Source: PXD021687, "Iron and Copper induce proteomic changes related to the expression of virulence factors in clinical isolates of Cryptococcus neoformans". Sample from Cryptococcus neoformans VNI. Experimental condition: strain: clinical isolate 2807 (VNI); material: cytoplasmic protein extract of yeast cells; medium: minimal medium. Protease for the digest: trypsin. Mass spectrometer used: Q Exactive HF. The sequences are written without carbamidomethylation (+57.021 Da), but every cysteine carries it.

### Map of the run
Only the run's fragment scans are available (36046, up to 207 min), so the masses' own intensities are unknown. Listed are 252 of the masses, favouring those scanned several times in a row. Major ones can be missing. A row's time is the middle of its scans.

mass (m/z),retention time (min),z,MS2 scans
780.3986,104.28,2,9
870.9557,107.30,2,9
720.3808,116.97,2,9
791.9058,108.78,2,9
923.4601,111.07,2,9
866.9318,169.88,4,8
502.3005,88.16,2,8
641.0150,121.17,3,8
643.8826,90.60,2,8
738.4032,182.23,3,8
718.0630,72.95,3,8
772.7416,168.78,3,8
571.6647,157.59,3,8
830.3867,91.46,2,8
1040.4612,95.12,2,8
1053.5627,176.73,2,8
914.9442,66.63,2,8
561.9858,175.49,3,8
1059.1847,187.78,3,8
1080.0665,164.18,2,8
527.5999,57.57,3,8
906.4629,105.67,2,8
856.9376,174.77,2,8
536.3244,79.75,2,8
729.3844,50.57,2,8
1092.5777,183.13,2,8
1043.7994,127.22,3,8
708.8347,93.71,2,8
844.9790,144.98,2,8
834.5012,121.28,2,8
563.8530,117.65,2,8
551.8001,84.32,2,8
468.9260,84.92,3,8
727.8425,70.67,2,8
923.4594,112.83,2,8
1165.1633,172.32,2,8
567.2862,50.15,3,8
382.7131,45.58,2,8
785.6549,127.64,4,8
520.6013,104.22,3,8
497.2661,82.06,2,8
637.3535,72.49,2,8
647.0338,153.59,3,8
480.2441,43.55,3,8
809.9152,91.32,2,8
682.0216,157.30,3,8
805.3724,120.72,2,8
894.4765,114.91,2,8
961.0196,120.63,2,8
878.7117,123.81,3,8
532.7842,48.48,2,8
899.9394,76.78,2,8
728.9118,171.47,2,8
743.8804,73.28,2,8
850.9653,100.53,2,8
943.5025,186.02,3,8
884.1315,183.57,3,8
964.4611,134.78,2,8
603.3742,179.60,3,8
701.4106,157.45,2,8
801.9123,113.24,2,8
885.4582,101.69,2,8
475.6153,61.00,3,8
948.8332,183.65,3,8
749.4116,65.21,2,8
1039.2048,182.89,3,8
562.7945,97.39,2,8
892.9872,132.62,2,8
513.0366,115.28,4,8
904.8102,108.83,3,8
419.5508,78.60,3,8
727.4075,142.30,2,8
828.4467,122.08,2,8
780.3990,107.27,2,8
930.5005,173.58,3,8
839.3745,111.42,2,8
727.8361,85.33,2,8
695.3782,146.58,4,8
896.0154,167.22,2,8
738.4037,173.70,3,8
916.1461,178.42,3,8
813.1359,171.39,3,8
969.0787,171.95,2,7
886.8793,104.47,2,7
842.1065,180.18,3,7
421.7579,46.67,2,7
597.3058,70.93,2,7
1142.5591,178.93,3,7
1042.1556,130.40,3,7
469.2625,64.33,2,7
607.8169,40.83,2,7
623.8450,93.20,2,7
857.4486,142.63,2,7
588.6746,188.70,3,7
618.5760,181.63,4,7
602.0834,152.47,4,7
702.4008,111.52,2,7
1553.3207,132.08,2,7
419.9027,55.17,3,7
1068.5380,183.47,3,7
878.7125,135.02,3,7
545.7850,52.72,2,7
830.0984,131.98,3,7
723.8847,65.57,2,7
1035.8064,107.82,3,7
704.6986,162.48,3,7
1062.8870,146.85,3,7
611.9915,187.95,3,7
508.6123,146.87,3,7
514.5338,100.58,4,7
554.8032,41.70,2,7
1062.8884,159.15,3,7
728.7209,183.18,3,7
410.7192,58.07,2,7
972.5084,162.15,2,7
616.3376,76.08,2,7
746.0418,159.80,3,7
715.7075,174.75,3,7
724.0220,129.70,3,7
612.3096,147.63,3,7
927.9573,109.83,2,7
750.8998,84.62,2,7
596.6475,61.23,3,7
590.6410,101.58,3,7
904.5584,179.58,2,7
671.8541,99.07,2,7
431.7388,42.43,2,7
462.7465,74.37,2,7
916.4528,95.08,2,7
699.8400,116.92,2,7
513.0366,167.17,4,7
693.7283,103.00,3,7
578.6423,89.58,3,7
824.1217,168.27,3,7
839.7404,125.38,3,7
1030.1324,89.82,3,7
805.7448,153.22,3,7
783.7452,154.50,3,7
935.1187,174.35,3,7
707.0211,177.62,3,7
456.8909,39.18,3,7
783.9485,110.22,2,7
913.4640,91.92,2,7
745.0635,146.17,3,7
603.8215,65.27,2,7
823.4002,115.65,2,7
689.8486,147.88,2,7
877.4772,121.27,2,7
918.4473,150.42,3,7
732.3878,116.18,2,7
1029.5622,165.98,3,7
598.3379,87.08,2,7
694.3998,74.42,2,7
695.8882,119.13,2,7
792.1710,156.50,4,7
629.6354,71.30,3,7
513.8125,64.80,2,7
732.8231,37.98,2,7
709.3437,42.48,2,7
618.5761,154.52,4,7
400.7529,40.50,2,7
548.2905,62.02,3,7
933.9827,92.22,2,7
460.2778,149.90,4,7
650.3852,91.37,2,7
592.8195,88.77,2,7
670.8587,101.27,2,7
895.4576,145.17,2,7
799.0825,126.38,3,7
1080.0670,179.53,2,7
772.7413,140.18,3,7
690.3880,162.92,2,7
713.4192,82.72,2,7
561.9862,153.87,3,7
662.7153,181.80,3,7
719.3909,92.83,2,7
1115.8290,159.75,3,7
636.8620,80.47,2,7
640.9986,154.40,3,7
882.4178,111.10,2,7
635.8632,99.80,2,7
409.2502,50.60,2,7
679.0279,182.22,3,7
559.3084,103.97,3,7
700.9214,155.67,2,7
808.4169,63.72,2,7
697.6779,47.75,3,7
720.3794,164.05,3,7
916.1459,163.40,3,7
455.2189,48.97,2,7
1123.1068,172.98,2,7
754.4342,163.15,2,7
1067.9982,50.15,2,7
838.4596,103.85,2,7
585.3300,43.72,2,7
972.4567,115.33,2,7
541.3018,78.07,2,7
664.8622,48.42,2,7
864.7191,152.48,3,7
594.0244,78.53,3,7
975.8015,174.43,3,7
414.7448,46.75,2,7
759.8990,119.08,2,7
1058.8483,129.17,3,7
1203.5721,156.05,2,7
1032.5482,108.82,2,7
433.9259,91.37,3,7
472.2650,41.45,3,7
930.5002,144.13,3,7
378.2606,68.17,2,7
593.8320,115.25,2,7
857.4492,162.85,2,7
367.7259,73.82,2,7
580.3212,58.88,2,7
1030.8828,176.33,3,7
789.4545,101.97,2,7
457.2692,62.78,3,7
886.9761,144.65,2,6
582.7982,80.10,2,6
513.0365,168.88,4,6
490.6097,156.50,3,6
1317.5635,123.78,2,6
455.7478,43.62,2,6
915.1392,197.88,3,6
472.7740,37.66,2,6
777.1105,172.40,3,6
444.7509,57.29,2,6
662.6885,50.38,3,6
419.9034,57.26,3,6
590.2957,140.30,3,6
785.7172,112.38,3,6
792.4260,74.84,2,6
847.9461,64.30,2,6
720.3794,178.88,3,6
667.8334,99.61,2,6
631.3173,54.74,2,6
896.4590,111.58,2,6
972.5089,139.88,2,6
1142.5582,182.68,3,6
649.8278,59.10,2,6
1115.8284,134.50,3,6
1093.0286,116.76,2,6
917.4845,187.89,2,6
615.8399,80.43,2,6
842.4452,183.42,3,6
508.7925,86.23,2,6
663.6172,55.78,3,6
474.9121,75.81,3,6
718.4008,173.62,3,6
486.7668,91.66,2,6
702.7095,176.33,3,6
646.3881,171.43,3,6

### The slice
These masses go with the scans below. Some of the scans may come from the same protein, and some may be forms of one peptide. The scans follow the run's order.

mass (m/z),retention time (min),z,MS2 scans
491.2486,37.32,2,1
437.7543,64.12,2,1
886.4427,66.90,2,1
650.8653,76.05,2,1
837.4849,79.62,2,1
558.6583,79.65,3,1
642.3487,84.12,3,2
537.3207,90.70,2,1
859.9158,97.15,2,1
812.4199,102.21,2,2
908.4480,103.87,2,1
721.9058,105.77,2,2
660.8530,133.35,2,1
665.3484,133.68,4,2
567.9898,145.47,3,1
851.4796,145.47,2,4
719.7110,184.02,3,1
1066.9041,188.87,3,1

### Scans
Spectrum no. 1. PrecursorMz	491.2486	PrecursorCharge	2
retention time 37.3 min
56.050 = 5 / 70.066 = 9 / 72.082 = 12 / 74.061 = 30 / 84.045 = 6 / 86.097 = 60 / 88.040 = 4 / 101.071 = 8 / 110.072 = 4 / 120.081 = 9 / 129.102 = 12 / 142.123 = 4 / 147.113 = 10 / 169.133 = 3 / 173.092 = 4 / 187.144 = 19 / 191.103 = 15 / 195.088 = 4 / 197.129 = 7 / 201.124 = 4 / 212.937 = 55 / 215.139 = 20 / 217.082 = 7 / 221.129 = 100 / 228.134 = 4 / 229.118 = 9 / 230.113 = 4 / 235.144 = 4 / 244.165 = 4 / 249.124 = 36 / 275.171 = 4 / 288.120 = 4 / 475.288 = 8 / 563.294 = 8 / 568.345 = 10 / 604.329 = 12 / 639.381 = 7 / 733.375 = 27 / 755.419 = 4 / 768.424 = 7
Call: TFEESLQK, 99%
From: Ammonium-dependent carbamoyl phosphate synthetase (CNAG_06112, J9VY44)
What each peak is: 221.129 a2 | 86.097 immonium L/I | 249.124 b2 | 74.061 a1 | 733.375 y6 | 129.102 y1-18 | 604.329 y5 | 147.113 y1 | 120.081 immonium F | 475.288 y4 | 101.071 immonium Q | 217.082 int. ES | 84.045 immonium E-18 | 275.171 y2 | 201.124 int. SL

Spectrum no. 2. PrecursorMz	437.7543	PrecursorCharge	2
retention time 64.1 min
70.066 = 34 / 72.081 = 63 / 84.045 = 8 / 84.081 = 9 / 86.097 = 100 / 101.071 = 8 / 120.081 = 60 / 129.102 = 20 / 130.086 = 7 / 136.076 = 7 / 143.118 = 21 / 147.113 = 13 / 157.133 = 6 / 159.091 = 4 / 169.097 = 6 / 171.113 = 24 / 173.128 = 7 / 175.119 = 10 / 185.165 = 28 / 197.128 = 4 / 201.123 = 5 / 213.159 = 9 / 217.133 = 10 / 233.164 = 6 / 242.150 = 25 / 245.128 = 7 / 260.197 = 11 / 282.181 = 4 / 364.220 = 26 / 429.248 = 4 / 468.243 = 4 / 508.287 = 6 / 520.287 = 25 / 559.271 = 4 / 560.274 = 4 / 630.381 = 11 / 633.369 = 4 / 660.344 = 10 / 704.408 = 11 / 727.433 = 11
Call: FPLQELK, 70%
From: Transcription activator snf2l1 (CNAG_05552, J9W1V5), if the peptide is right
What each peak is: 86.097 immonium L/I | 120.081 immonium F | 70.066 immonium P | 364.220 y6^2+ | 242.150 int. LQ | 129.102 y1-18 | 147.113 y1 | 727.433 y6 | 630.381 y5 | 260.197 y2 | 217.133 a2 | 84.081 immonium K-17 | 101.071 immonium Q | 84.045 immonium E-18 | 130.086 y1-17 | 245.128 b2 | 468.243 int. PLQE

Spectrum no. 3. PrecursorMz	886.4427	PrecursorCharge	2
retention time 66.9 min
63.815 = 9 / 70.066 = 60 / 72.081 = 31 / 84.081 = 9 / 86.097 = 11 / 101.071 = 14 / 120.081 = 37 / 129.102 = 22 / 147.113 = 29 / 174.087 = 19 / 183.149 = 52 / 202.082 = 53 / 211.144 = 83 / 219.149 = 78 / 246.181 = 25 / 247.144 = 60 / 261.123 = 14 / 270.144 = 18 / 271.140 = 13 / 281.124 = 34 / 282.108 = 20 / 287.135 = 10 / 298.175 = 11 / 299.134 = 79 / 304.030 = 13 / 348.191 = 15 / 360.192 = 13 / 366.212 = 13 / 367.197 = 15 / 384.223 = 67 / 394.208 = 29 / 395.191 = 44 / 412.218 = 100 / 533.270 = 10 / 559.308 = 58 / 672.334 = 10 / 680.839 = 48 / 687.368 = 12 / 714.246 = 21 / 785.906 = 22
Call: NSPLPYVEGQQPSEVK, 99%
From: Ammonium-dependent carbamoyl phosphate synthetase (CNAG_06112, J9VY44)
What each peak is: 412.218 b4 | 211.144 int. PL | 299.134 b3 | 384.223 a4 | 70.066 immonium P | 559.308 y5 | 202.082 b2 | 183.149 int. PL-28 | 680.839 y12^2+ | 395.191 b4-17 | 281.124 b3-18 | 72.081 immonium V | 147.113 y1 | 394.208 b4-18 | 246.181 y2 | 129.102 y1-18 | 785.906 y14^2+ | 282.108 b3-17 | 174.087 a2 | 101.071 immonium Q | 261.123 int. PY | 360.192 int. PYV | 271.140 a3 | 687.368 y6 | 86.097 immonium L/I | 298.175 int. SPL | 672.334 b6 | 84.081 immonium K-17

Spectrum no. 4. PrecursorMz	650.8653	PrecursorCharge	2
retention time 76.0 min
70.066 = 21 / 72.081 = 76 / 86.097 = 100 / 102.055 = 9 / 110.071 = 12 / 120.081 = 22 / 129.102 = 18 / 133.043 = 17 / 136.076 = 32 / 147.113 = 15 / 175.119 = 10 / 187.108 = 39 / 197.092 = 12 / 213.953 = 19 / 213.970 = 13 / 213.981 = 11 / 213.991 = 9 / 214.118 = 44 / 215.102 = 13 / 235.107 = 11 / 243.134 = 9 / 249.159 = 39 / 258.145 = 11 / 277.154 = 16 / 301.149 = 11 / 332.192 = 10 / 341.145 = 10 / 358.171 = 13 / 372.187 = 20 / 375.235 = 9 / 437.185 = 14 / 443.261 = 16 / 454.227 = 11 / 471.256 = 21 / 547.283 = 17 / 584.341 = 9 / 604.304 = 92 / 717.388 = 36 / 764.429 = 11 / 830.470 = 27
Call: VNSGILLGGDISR, 99%
From: Ammonium-dependent carbamoyl phosphate synthetase (CNAG_06112, J9VY44)
What each peak is: 86.097 immonium L/I | 604.304 y6 | 72.081 immonium V | 214.118 b2 | 717.388 y7 | 830.470 y8 | 471.256 b5 | 372.187 int. NSGI | 547.283 y5 | 443.261 a5 | 358.171 b4 | 197.092 b2-17 | 258.145 int. SGI | 301.149 b3 | 454.227 b5-17 | 341.145 b4-17 | 175.119 y1 | 584.341 b6 | 375.235 y3

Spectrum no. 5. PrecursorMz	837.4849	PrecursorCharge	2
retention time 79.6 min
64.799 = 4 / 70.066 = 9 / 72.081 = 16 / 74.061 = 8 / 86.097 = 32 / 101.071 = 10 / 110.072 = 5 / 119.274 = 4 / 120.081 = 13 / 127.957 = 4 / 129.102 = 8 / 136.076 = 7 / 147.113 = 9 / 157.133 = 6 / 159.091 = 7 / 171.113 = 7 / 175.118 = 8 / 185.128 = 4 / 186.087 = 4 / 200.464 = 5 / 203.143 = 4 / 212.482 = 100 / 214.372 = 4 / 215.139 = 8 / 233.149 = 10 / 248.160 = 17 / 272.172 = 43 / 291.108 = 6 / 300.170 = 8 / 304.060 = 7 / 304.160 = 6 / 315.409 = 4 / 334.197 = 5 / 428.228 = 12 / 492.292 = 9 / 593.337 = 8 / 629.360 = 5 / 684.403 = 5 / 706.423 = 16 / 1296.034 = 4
Call: IALGHTLPELPNAVTK, 90%
From: Ammonium-dependent carbamoyl phosphate synthetase (CNAG_06112, J9VY44)
What each peak is: 86.097 immonium L/I | 248.160 y2 | 706.423 b7 | 72.081 immonium V | 492.292 b5 | 70.066 immonium P | 147.113 y1 | 129.102 y1-18 | 74.061 immonium T | 593.337 b6 | 157.133 a2 | 629.360 y6 | 110.072 immonium H | 185.128 b2

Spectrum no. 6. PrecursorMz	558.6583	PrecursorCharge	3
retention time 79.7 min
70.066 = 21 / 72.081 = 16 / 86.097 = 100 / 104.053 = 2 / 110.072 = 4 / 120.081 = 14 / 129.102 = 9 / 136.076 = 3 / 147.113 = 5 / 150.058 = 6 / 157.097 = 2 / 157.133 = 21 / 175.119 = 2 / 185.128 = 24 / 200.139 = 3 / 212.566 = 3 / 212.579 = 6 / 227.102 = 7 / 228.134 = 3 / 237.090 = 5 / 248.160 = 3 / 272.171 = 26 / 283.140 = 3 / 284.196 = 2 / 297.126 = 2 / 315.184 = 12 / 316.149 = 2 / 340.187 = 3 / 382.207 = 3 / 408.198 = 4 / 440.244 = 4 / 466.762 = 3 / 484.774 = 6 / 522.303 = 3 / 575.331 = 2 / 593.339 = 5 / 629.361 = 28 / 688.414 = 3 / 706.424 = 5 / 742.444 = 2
The same neutral mass as scan 5, in a different charge state and at about the same time. The peaks in common include scan 5's b2, b6, b7, y1, y2 and y6.
Call: IALGHTLPELPNAVTK, 90%
From: Ammonium-dependent carbamoyl phosphate synthetase (CNAG_06112, J9VY44)
What each peak is: 86.097 immonium L/I | 629.361 y6 | 185.128 b2 | 157.133 a2 | 70.066 immonium P | 72.081 immonium V | 315.184 y6^2+ | 129.102 y1-18 | 227.102 int. PE | 484.774 y9^2+ | 706.424 b7 | 593.339 b6 | 147.113 y1 | 110.072 immonium H | 248.160 y2 | 466.762 b9^2+ | 283.140 int. PNA | 340.187 int. LPE | 688.414 b7-18 | 382.207 int. PNAV | 575.331 b6-18 | 742.444 y7

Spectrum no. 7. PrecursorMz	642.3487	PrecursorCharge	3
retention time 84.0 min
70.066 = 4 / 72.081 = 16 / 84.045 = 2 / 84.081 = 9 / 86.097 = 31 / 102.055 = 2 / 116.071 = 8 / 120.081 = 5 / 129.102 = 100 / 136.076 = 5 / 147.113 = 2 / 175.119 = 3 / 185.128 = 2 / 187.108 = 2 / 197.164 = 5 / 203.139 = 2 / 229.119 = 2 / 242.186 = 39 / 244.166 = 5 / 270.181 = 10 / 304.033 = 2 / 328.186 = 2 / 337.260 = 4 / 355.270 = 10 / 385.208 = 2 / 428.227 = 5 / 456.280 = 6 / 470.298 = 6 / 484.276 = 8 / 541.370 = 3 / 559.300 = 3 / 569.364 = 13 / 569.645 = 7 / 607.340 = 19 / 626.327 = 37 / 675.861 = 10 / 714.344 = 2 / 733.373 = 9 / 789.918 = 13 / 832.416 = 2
Call: unassigned

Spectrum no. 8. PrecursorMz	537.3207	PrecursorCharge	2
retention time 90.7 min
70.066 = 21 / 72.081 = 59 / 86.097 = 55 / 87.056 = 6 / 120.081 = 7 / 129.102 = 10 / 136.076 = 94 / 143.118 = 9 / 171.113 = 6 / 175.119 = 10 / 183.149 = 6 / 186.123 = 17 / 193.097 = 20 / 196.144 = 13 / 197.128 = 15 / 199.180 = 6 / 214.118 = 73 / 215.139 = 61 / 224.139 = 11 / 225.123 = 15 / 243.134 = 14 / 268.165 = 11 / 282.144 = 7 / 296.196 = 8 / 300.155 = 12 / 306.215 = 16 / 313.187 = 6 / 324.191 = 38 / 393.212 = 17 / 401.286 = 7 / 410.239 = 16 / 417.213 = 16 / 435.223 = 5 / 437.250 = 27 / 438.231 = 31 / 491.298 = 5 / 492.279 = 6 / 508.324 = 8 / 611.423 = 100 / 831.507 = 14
Call: EIGYPIILR, 99%
From: Ammonium-dependent carbamoyl phosphate synthetase (CNAG_06112, J9VY44)
What each peak is: 611.423 y5 | 136.076 immonium Y | 215.139 a2 | 86.097 immonium L/I | 70.066 immonium P | 306.215 y5^2+ | 225.123 b2-18 | 243.134 b2 | 831.507 y7 | 300.155 b3 | 175.119 y1 | 143.118 int. IG-28 | 401.286 y3 | 282.144 b3-18 | 171.113 int. IG

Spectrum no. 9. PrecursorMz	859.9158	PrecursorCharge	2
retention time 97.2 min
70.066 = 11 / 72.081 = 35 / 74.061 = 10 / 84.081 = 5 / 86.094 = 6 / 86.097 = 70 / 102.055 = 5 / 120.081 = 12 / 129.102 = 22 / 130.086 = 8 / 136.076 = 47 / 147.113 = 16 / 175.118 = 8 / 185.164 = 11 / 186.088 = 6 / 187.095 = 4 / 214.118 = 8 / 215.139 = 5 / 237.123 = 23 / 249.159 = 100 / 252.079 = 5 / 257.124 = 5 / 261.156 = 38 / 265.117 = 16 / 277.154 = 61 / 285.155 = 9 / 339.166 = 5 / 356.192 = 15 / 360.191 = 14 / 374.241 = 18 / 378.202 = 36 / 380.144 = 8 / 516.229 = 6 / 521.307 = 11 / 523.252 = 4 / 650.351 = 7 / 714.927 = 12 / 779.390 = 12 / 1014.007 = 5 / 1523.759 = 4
Call: LYTYDANVEEFINK, 99%
From: Ammonium-dependent carbamoyl phosphate synthetase (CNAG_06112, J9VY44)
What each peak is: 249.159 a2 | 86.097 immonium L/I | 277.154 b2 | 136.076 immonium Y | 261.156 y2 | 378.202 b3 | 72.081 immonium V | 237.123 int. YT-28 | 129.102 y1-18 | 374.241 y3 | 265.117 int. YT | 147.113 y1 | 360.191 b3-18 | 120.081 immonium F | 779.390 y6 | 521.307 y4 | 74.061 immonium T | 285.155 int. ANV | 380.144 int. TYD | 214.118 int. NV | 130.086 y1-17 | 650.351 y5 | 186.088 int. AN | 102.055 immonium E | 84.081 immonium K-17 | 523.252 b4-18

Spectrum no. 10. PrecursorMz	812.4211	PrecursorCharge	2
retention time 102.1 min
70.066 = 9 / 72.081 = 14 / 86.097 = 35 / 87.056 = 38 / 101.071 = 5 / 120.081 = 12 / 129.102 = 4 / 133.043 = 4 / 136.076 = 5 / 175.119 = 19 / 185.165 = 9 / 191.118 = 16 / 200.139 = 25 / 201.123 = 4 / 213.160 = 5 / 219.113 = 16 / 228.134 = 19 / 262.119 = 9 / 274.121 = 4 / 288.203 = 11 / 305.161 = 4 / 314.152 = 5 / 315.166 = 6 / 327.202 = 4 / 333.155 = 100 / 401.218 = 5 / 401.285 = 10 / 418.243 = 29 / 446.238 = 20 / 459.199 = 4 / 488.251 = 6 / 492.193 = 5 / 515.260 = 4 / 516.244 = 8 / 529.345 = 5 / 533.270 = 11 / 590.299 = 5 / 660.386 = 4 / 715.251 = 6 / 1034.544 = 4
Call: AFNISGPYNMQIIR, 99%
From: Ammonium-dependent carbamoyl phosphate synthetase (CNAG_06112, J9VY44)
What each peak is: 333.155 b3 | 87.056 immonium N | 86.097 immonium L/I | 418.243 a4 | 200.139 int. NI-28 | 446.238 b4 | 228.134 int. NI | 175.119 y1 | 219.113 b2 | 191.118 a2 | 120.081 immonium F | 533.270 b5 | 288.203 y2 | 401.285 y3 | 262.119 int. FN | 70.066 immonium P | 516.244 b5-17 | 315.166 int. NIS | 529.345 y4 | 136.076 immonium Y | 101.071 immonium Q | 590.299 b6 | 201.123 int. IS | 515.260 b5-18 | 305.161 a3 | 660.386 y5 | 1034.544 y8

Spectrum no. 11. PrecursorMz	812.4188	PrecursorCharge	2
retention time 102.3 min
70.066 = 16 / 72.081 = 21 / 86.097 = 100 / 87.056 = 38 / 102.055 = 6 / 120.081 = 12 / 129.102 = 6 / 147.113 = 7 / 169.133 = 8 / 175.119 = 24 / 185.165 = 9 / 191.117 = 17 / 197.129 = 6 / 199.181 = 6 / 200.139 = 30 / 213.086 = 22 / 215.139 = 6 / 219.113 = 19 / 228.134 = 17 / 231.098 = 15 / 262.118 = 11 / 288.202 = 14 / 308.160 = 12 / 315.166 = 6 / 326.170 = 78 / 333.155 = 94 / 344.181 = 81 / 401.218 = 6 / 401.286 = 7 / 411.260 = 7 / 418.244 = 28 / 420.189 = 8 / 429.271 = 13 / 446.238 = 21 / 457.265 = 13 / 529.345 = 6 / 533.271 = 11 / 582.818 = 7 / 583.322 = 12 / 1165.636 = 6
The same precursor as scan 10 and at about the same time. Recurring here: scan 10's b2, b3, b4, b5, y1, y2, y3 and y4.
Call: AFNISGPYNMQIIR, 99%
From: Ammonium-dependent carbamoyl phosphate synthetase (CNAG_06112, J9VY44)
What each peak is: 86.097 immonium L/I | 333.155 b3 | 87.056 immonium N | 200.139 int. NI-28 | 418.244 a4 | 175.119 y1 | 446.238 b4 | 219.113 b2 | 191.117 a2 | 228.134 int. NI | 70.066 immonium P | 288.202 y2 | 120.081 immonium F | 262.118 int. FN | 533.271 b5 | 401.286 y3 | 529.345 y4 | 315.166 int. NIS

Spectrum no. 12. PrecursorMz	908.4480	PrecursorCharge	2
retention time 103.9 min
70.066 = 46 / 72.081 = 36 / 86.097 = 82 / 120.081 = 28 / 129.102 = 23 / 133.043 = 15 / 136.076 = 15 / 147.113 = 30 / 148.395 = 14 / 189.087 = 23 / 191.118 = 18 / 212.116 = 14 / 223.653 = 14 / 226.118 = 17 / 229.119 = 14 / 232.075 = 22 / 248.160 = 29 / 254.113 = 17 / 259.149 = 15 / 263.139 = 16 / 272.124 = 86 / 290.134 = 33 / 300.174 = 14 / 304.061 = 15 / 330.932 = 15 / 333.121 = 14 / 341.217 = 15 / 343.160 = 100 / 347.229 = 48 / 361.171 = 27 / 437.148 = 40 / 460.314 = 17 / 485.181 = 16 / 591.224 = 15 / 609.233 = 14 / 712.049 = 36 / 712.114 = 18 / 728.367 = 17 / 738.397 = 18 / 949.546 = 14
Call: STTACFEPALDYIVTK, 99%
From: Ammonium-dependent carbamoyl phosphate synthetase (CNAG_06112, J9VY44)
What each peak is: 343.160 b4-18 | 272.124 b3-18 | 86.097 immonium L/I | 347.229 y3 | 70.066 immonium P | 437.148 int. CFE | 72.081 immonium V | 290.134 b3 | 147.113 y1 | 248.160 y2 | 120.081 immonium F | 361.171 b4 | 189.087 b2 | 129.102 y1-18 | 232.075 int. AC | 738.397 y6 | 728.367 y12^2+ | 460.314 y4 | 136.076 immonium Y | 133.043 immonium C(cam) | 229.119 int. LD | 333.121 int. TAC

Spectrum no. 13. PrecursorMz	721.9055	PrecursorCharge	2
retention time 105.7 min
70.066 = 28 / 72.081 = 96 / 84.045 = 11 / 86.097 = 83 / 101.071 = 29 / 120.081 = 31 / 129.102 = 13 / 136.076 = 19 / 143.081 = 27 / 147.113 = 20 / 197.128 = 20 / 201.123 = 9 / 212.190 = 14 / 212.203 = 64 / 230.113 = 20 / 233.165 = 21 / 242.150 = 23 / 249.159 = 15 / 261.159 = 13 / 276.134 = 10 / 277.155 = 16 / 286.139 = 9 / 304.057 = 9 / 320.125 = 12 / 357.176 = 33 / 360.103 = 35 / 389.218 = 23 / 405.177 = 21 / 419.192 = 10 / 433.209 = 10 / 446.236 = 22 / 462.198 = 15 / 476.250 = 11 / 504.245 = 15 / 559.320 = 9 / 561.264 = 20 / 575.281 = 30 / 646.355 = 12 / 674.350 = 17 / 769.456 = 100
Call: AAVDFGIPLINNAK, 99%
From: Ammonium-dependent carbamoyl phosphate synthetase (CNAG_06112, J9VY44)
What each peak is: 769.456 y7 | 72.081 immonium V | 86.097 immonium L/I | 357.176 b4 | 120.081 immonium F | 70.066 immonium P | 143.081 b2 | 242.150 b3 | 446.236 y4 | 147.113 y1 | 561.264 b6 | 674.350 b7 | 504.245 b5 | 129.102 y1-18 | 646.355 a7 | 320.125 int. DFG | 476.250 a5 | 419.192 int. VDFG | 433.209 int. AVDF | 559.320 y5 | 201.123 y2-17 | 286.139 int. AVD

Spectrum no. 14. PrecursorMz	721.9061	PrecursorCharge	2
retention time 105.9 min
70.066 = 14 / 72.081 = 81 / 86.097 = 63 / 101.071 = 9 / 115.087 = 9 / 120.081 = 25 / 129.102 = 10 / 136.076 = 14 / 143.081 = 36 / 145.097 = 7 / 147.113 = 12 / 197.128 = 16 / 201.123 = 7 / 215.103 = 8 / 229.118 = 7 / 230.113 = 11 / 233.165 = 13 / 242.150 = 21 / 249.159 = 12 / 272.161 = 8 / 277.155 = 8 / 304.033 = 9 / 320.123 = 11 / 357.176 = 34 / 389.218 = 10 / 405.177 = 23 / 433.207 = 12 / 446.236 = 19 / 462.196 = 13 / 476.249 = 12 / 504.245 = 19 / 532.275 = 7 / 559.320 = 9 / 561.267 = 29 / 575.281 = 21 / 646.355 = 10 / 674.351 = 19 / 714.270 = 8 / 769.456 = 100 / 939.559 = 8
Same precursor as scan 13 and at about the same time. The peaks in common include scan 13's b4, b5, b6, b7, y1, y4, y5 and y7.
Call: AAVDFGIPLINNAK, 99%
From: Ammonium-dependent carbamoyl phosphate synthetase (CNAG_06112, J9VY44)
What each peak is: 769.456 y7 | 72.081 immonium V | 86.097 immonium L/I | 143.081 b2 | 357.176 b4 | 561.267 b6 | 120.081 immonium F | 242.150 b3 | 674.351 b7 | 504.245 b5 | 446.236 y4 | 70.066 immonium P | 433.207 int. AVDF | 147.113 y1 | 476.249 a5 | 320.123 int. DFG | 129.102 y1-18 | 646.355 a7 | 559.320 y5 | 115.087 a2 | 215.103 int. VD | 939.559 y9 | 201.123 y2-17

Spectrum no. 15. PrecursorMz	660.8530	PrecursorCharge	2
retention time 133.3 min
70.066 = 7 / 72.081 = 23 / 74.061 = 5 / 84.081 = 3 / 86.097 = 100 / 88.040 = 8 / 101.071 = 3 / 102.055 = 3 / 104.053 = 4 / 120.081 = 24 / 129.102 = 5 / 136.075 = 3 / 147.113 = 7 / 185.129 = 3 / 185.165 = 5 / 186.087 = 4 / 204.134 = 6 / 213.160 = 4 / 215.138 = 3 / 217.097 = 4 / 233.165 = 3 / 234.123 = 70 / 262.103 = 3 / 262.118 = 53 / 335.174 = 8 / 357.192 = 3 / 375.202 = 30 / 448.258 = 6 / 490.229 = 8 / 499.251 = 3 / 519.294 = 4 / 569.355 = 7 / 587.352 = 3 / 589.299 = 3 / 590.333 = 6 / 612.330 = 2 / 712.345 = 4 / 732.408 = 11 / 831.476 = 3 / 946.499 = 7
Call: NFIDVAAAAIMGK, 99%
From: Ammonium-dependent carbamoyl phosphate synthetase (CNAG_06112, J9VY44)
What each peak is: 86.097 immonium L/I | 234.123 a2 | 262.118 b2 | 375.202 b3 | 120.081 immonium F | 72.081 immonium V | 732.408 y8 | 88.040 immonium D | 490.229 b4 | 335.174 y3 | 147.113 y1 | 946.499 y10 | 590.333 y6 | 448.258 y4 | 204.134 y2 | 129.102 y1-18 | 519.294 y5 | 104.053 immonium M | 589.299 b5 | 185.129 int. AI | 831.476 y9 | 84.081 immonium K-17 | 357.192 b3-18

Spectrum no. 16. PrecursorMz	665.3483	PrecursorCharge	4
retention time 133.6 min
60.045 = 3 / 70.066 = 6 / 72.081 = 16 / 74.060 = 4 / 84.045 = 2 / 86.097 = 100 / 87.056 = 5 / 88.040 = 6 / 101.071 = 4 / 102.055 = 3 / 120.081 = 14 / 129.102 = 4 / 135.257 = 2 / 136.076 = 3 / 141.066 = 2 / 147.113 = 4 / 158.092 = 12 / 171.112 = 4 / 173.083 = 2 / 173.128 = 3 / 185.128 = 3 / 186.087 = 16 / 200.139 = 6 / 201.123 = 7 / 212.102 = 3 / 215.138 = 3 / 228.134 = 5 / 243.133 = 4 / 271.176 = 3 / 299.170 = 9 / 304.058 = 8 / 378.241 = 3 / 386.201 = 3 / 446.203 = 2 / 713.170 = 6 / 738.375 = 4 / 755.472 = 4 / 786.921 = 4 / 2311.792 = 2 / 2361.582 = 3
Call: unidentified

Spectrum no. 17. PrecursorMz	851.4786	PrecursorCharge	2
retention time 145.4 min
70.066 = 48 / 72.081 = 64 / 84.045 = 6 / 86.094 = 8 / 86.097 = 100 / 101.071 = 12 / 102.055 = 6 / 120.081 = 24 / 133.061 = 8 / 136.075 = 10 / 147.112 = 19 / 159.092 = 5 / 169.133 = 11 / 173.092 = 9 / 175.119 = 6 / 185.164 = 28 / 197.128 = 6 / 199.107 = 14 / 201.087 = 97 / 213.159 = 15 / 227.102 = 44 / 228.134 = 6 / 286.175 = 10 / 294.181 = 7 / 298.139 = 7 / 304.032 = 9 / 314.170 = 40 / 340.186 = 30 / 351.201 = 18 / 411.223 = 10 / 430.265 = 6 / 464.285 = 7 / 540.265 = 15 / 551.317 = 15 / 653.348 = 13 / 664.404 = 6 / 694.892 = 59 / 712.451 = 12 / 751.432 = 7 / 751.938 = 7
Call: AELPEIASNLLSLGFK, 99%
From: Ammonium-dependent carbamoyl phosphate synthetase (CNAG_06112, J9VY44)
What each peak is: 86.097 immonium L/I | 201.087 b2 | 694.892 y13^2+ | 70.066 immonium P | 227.102 int. PE | 314.170 b3 | 340.186 int. ELP | 120.081 immonium F | 147.112 y1 | 351.201 y3 | 551.317 y5 | 540.265 b5 | 199.107 int. PE-28 | 653.348 b6 | 411.223 b4 | 286.175 a3 | 173.092 a2 | 751.938 y14^2+ isotope | 751.432 y14^2+ | 464.285 y4 | 294.181 y2 | 84.045 immonium E-18 | 664.404 y6 | 228.134 int. NL | 102.055 immonium E

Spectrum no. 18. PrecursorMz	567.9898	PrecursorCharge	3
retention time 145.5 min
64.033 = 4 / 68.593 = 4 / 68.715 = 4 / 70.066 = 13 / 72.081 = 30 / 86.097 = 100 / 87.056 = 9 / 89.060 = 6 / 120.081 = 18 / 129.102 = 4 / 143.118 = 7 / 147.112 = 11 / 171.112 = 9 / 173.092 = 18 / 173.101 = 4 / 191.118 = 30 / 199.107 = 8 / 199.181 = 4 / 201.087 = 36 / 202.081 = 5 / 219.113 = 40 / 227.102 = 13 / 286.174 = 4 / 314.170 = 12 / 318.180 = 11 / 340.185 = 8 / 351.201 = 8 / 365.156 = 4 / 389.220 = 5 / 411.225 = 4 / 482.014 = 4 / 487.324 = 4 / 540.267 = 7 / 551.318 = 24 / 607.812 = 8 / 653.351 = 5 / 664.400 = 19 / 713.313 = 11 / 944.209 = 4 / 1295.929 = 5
The same neutral mass as scan 17, in a different charge state and at about the same time. The peaks in common include that scan's b3, b4, b5, b6, y1, y3, y5 and y6.
Call: AELPEIASNLLSLGFK, 90%
From: Ammonium-dependent carbamoyl phosphate synthetase (CNAG_06112, J9VY44)
What each peak is: 86.097 immonium L/I | 201.087 b2 | 551.318 y5 | 664.400 y6 | 173.092 a2 | 120.081 immonium F | 227.102 int. PE | 70.066 immonium P | 314.170 b3 | 147.112 y1 | 318.180 int. LGF | 171.112 int. LG | 87.056 immonium N | 340.185 int. ELP | 351.201 y3 | 199.107 int. PE-28 | 143.118 int. LG-28 | 540.267 b5 | 202.081 int. SN | 653.351 b6 | 129.102 y1-18 | 411.225 b4 | 286.174 a3

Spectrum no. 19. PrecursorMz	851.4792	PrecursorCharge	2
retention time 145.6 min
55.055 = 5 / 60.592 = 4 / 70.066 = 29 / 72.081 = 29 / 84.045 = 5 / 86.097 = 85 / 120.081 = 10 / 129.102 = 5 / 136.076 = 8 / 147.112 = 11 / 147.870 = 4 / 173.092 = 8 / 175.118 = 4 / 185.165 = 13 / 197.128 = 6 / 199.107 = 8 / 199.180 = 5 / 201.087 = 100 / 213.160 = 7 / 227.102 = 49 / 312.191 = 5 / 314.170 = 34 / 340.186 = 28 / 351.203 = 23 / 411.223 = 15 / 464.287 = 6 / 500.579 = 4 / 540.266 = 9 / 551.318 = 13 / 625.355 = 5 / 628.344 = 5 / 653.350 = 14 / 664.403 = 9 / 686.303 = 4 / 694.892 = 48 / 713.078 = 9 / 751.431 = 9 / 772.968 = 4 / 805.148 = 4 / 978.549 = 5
Same precursor as scan 17 and at about the same time. Shared peaks include that scan's b6, y1, y3, y4, y5, y6, y13^2+ and y14^2+.
Call: AELPEIASNLLSLGFK, 99%
From: Ammonium-dependent carbamoyl phosphate synthetase (CNAG_06112, J9VY44)
What each peak is: 201.087 b2 | 86.097 immonium L/I | 227.102 int. PE | 694.892 y13^2+ | 314.170 b3 | 70.066 immonium P | 340.186 int. ELP | 351.203 y3 | 411.223 b4 | 653.350 b6 | 551.318 y5 | 147.112 y1 | 120.081 immonium F | 540.266 b5 | 664.403 y6 | 751.431 y14^2+ | 173.092 a2 | 199.107 int. PE-28 | 464.287 y4 | 84.045 immonium E-18 | 129.102 y1-18 | 625.355 a6

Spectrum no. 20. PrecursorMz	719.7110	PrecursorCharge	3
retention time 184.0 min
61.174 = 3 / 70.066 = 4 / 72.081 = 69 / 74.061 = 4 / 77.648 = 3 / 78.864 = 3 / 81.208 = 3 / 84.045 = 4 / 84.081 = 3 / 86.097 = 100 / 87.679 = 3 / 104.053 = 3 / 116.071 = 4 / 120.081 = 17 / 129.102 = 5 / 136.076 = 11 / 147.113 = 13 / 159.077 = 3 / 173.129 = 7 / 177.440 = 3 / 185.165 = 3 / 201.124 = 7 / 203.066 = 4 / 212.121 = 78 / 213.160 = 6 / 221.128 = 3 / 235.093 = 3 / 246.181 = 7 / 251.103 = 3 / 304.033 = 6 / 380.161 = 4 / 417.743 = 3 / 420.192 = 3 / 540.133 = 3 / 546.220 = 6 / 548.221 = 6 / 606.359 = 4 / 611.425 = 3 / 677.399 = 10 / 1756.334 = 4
Call: unknown

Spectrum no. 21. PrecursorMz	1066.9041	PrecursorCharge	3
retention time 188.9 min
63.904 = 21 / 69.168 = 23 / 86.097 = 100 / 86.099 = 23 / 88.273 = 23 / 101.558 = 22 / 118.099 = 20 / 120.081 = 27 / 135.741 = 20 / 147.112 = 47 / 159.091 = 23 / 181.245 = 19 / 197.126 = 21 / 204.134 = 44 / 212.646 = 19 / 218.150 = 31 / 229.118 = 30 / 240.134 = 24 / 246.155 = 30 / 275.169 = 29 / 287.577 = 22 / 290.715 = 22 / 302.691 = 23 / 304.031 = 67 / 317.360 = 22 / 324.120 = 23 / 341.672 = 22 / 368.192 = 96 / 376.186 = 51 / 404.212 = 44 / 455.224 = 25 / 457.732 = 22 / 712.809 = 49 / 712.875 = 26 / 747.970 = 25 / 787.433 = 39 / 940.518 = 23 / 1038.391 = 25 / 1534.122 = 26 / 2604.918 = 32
Call: DLFVQALNEIEIPAAQSTAVSTIQAALDAAK, 60%
From: Ammonium-dependent carbamoyl phosphate synthetase (CNAG_06112, J9VY44), if the peptide is right
What each peak is: 86.097 immonium L/I | 368.192 int. PAAQ | 376.186 b3 | 147.112 y1 | 404.212 y4 | 787.433 b7 | 218.150 y2 | 229.118 b2 | 120.081 immonium F | 455.224 int. PAAQS | 240.134 int. PAA

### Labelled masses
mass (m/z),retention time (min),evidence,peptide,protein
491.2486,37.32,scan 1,TFEESLQK,Ammonium-dependent carbamoyl phosphate synthetase (J9VY44)
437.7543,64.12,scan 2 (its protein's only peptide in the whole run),FPLQELK (uncertain),"Transcription activator snf2l1 (J9W1V5), if the peptide is right (rests on one peptide)"
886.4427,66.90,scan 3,NSPLPYVEGQQPSEVK,Ammonium-dependent carbamoyl phosphate synthetase (J9VY44)
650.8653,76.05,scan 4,VNSGILLGGDISR,Ammonium-dependent carbamoyl phosphate synthetase (J9VY44)
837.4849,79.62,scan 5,IALGHTLPELPNAVTK,Ammonium-dependent carbamoyl phosphate synthetase (J9VY44)
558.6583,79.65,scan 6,IALGHTLPELPNAVTK,Ammonium-dependent carbamoyl phosphate synthetase (J9VY44)
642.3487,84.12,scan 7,no label,-
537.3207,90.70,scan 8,EIGYPIILR,Ammonium-dependent carbamoyl phosphate synthetase (J9VY44)
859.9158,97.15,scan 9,LYTYDANVEEFINK,Ammonium-dependent carbamoyl phosphate synthetase (J9VY44)
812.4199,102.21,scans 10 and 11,AFNISGPYNMQIIR,Ammonium-dependent carbamoyl phosphate synthetase (J9VY44)
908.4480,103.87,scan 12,STTACFEPALDYIVTK,Ammonium-dependent carbamoyl phosphate synthetase (J9VY44)
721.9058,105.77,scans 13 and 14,AAVDFGIPLINNAK,Ammonium-dependent carbamoyl phosphate synthetase (J9VY44)
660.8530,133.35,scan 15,NFIDVAAAAIMGK,Ammonium-dependent carbamoyl phosphate synthetase (J9VY44)
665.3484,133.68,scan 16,no label,-
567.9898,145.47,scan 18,AELPEIASNLLSLGFK,Ammonium-dependent carbamoyl phosphate synthetase (J9VY44)
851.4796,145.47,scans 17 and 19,AELPEIASNLLSLGFK,Ammonium-dependent carbamoyl phosphate synthetase (J9VY44)
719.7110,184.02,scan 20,no label,-
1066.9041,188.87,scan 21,DLFVQALNEIEIPAAQSTAVSTIQAALDAAK (uncertain),"Ammonium-dependent carbamoyl phosphate synthetase (J9VY44), if the peptide is right"

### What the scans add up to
- Scans 1, 3, 4, 5, 6, 8, 9, 10, 11, 12, 13, 14, 15, 17, 18 and 19: 11 peptides of Ammonium-dependent carbamoyl phosphate synthetase (CNAG_06112, J9VY44). These scans cover residues 228-236, 390-421, 453-460, 876-889, 923-935, 1006-1048, 1100-1113 and 1128-1143 of its 1155 residues. Scan 21 may belong here too.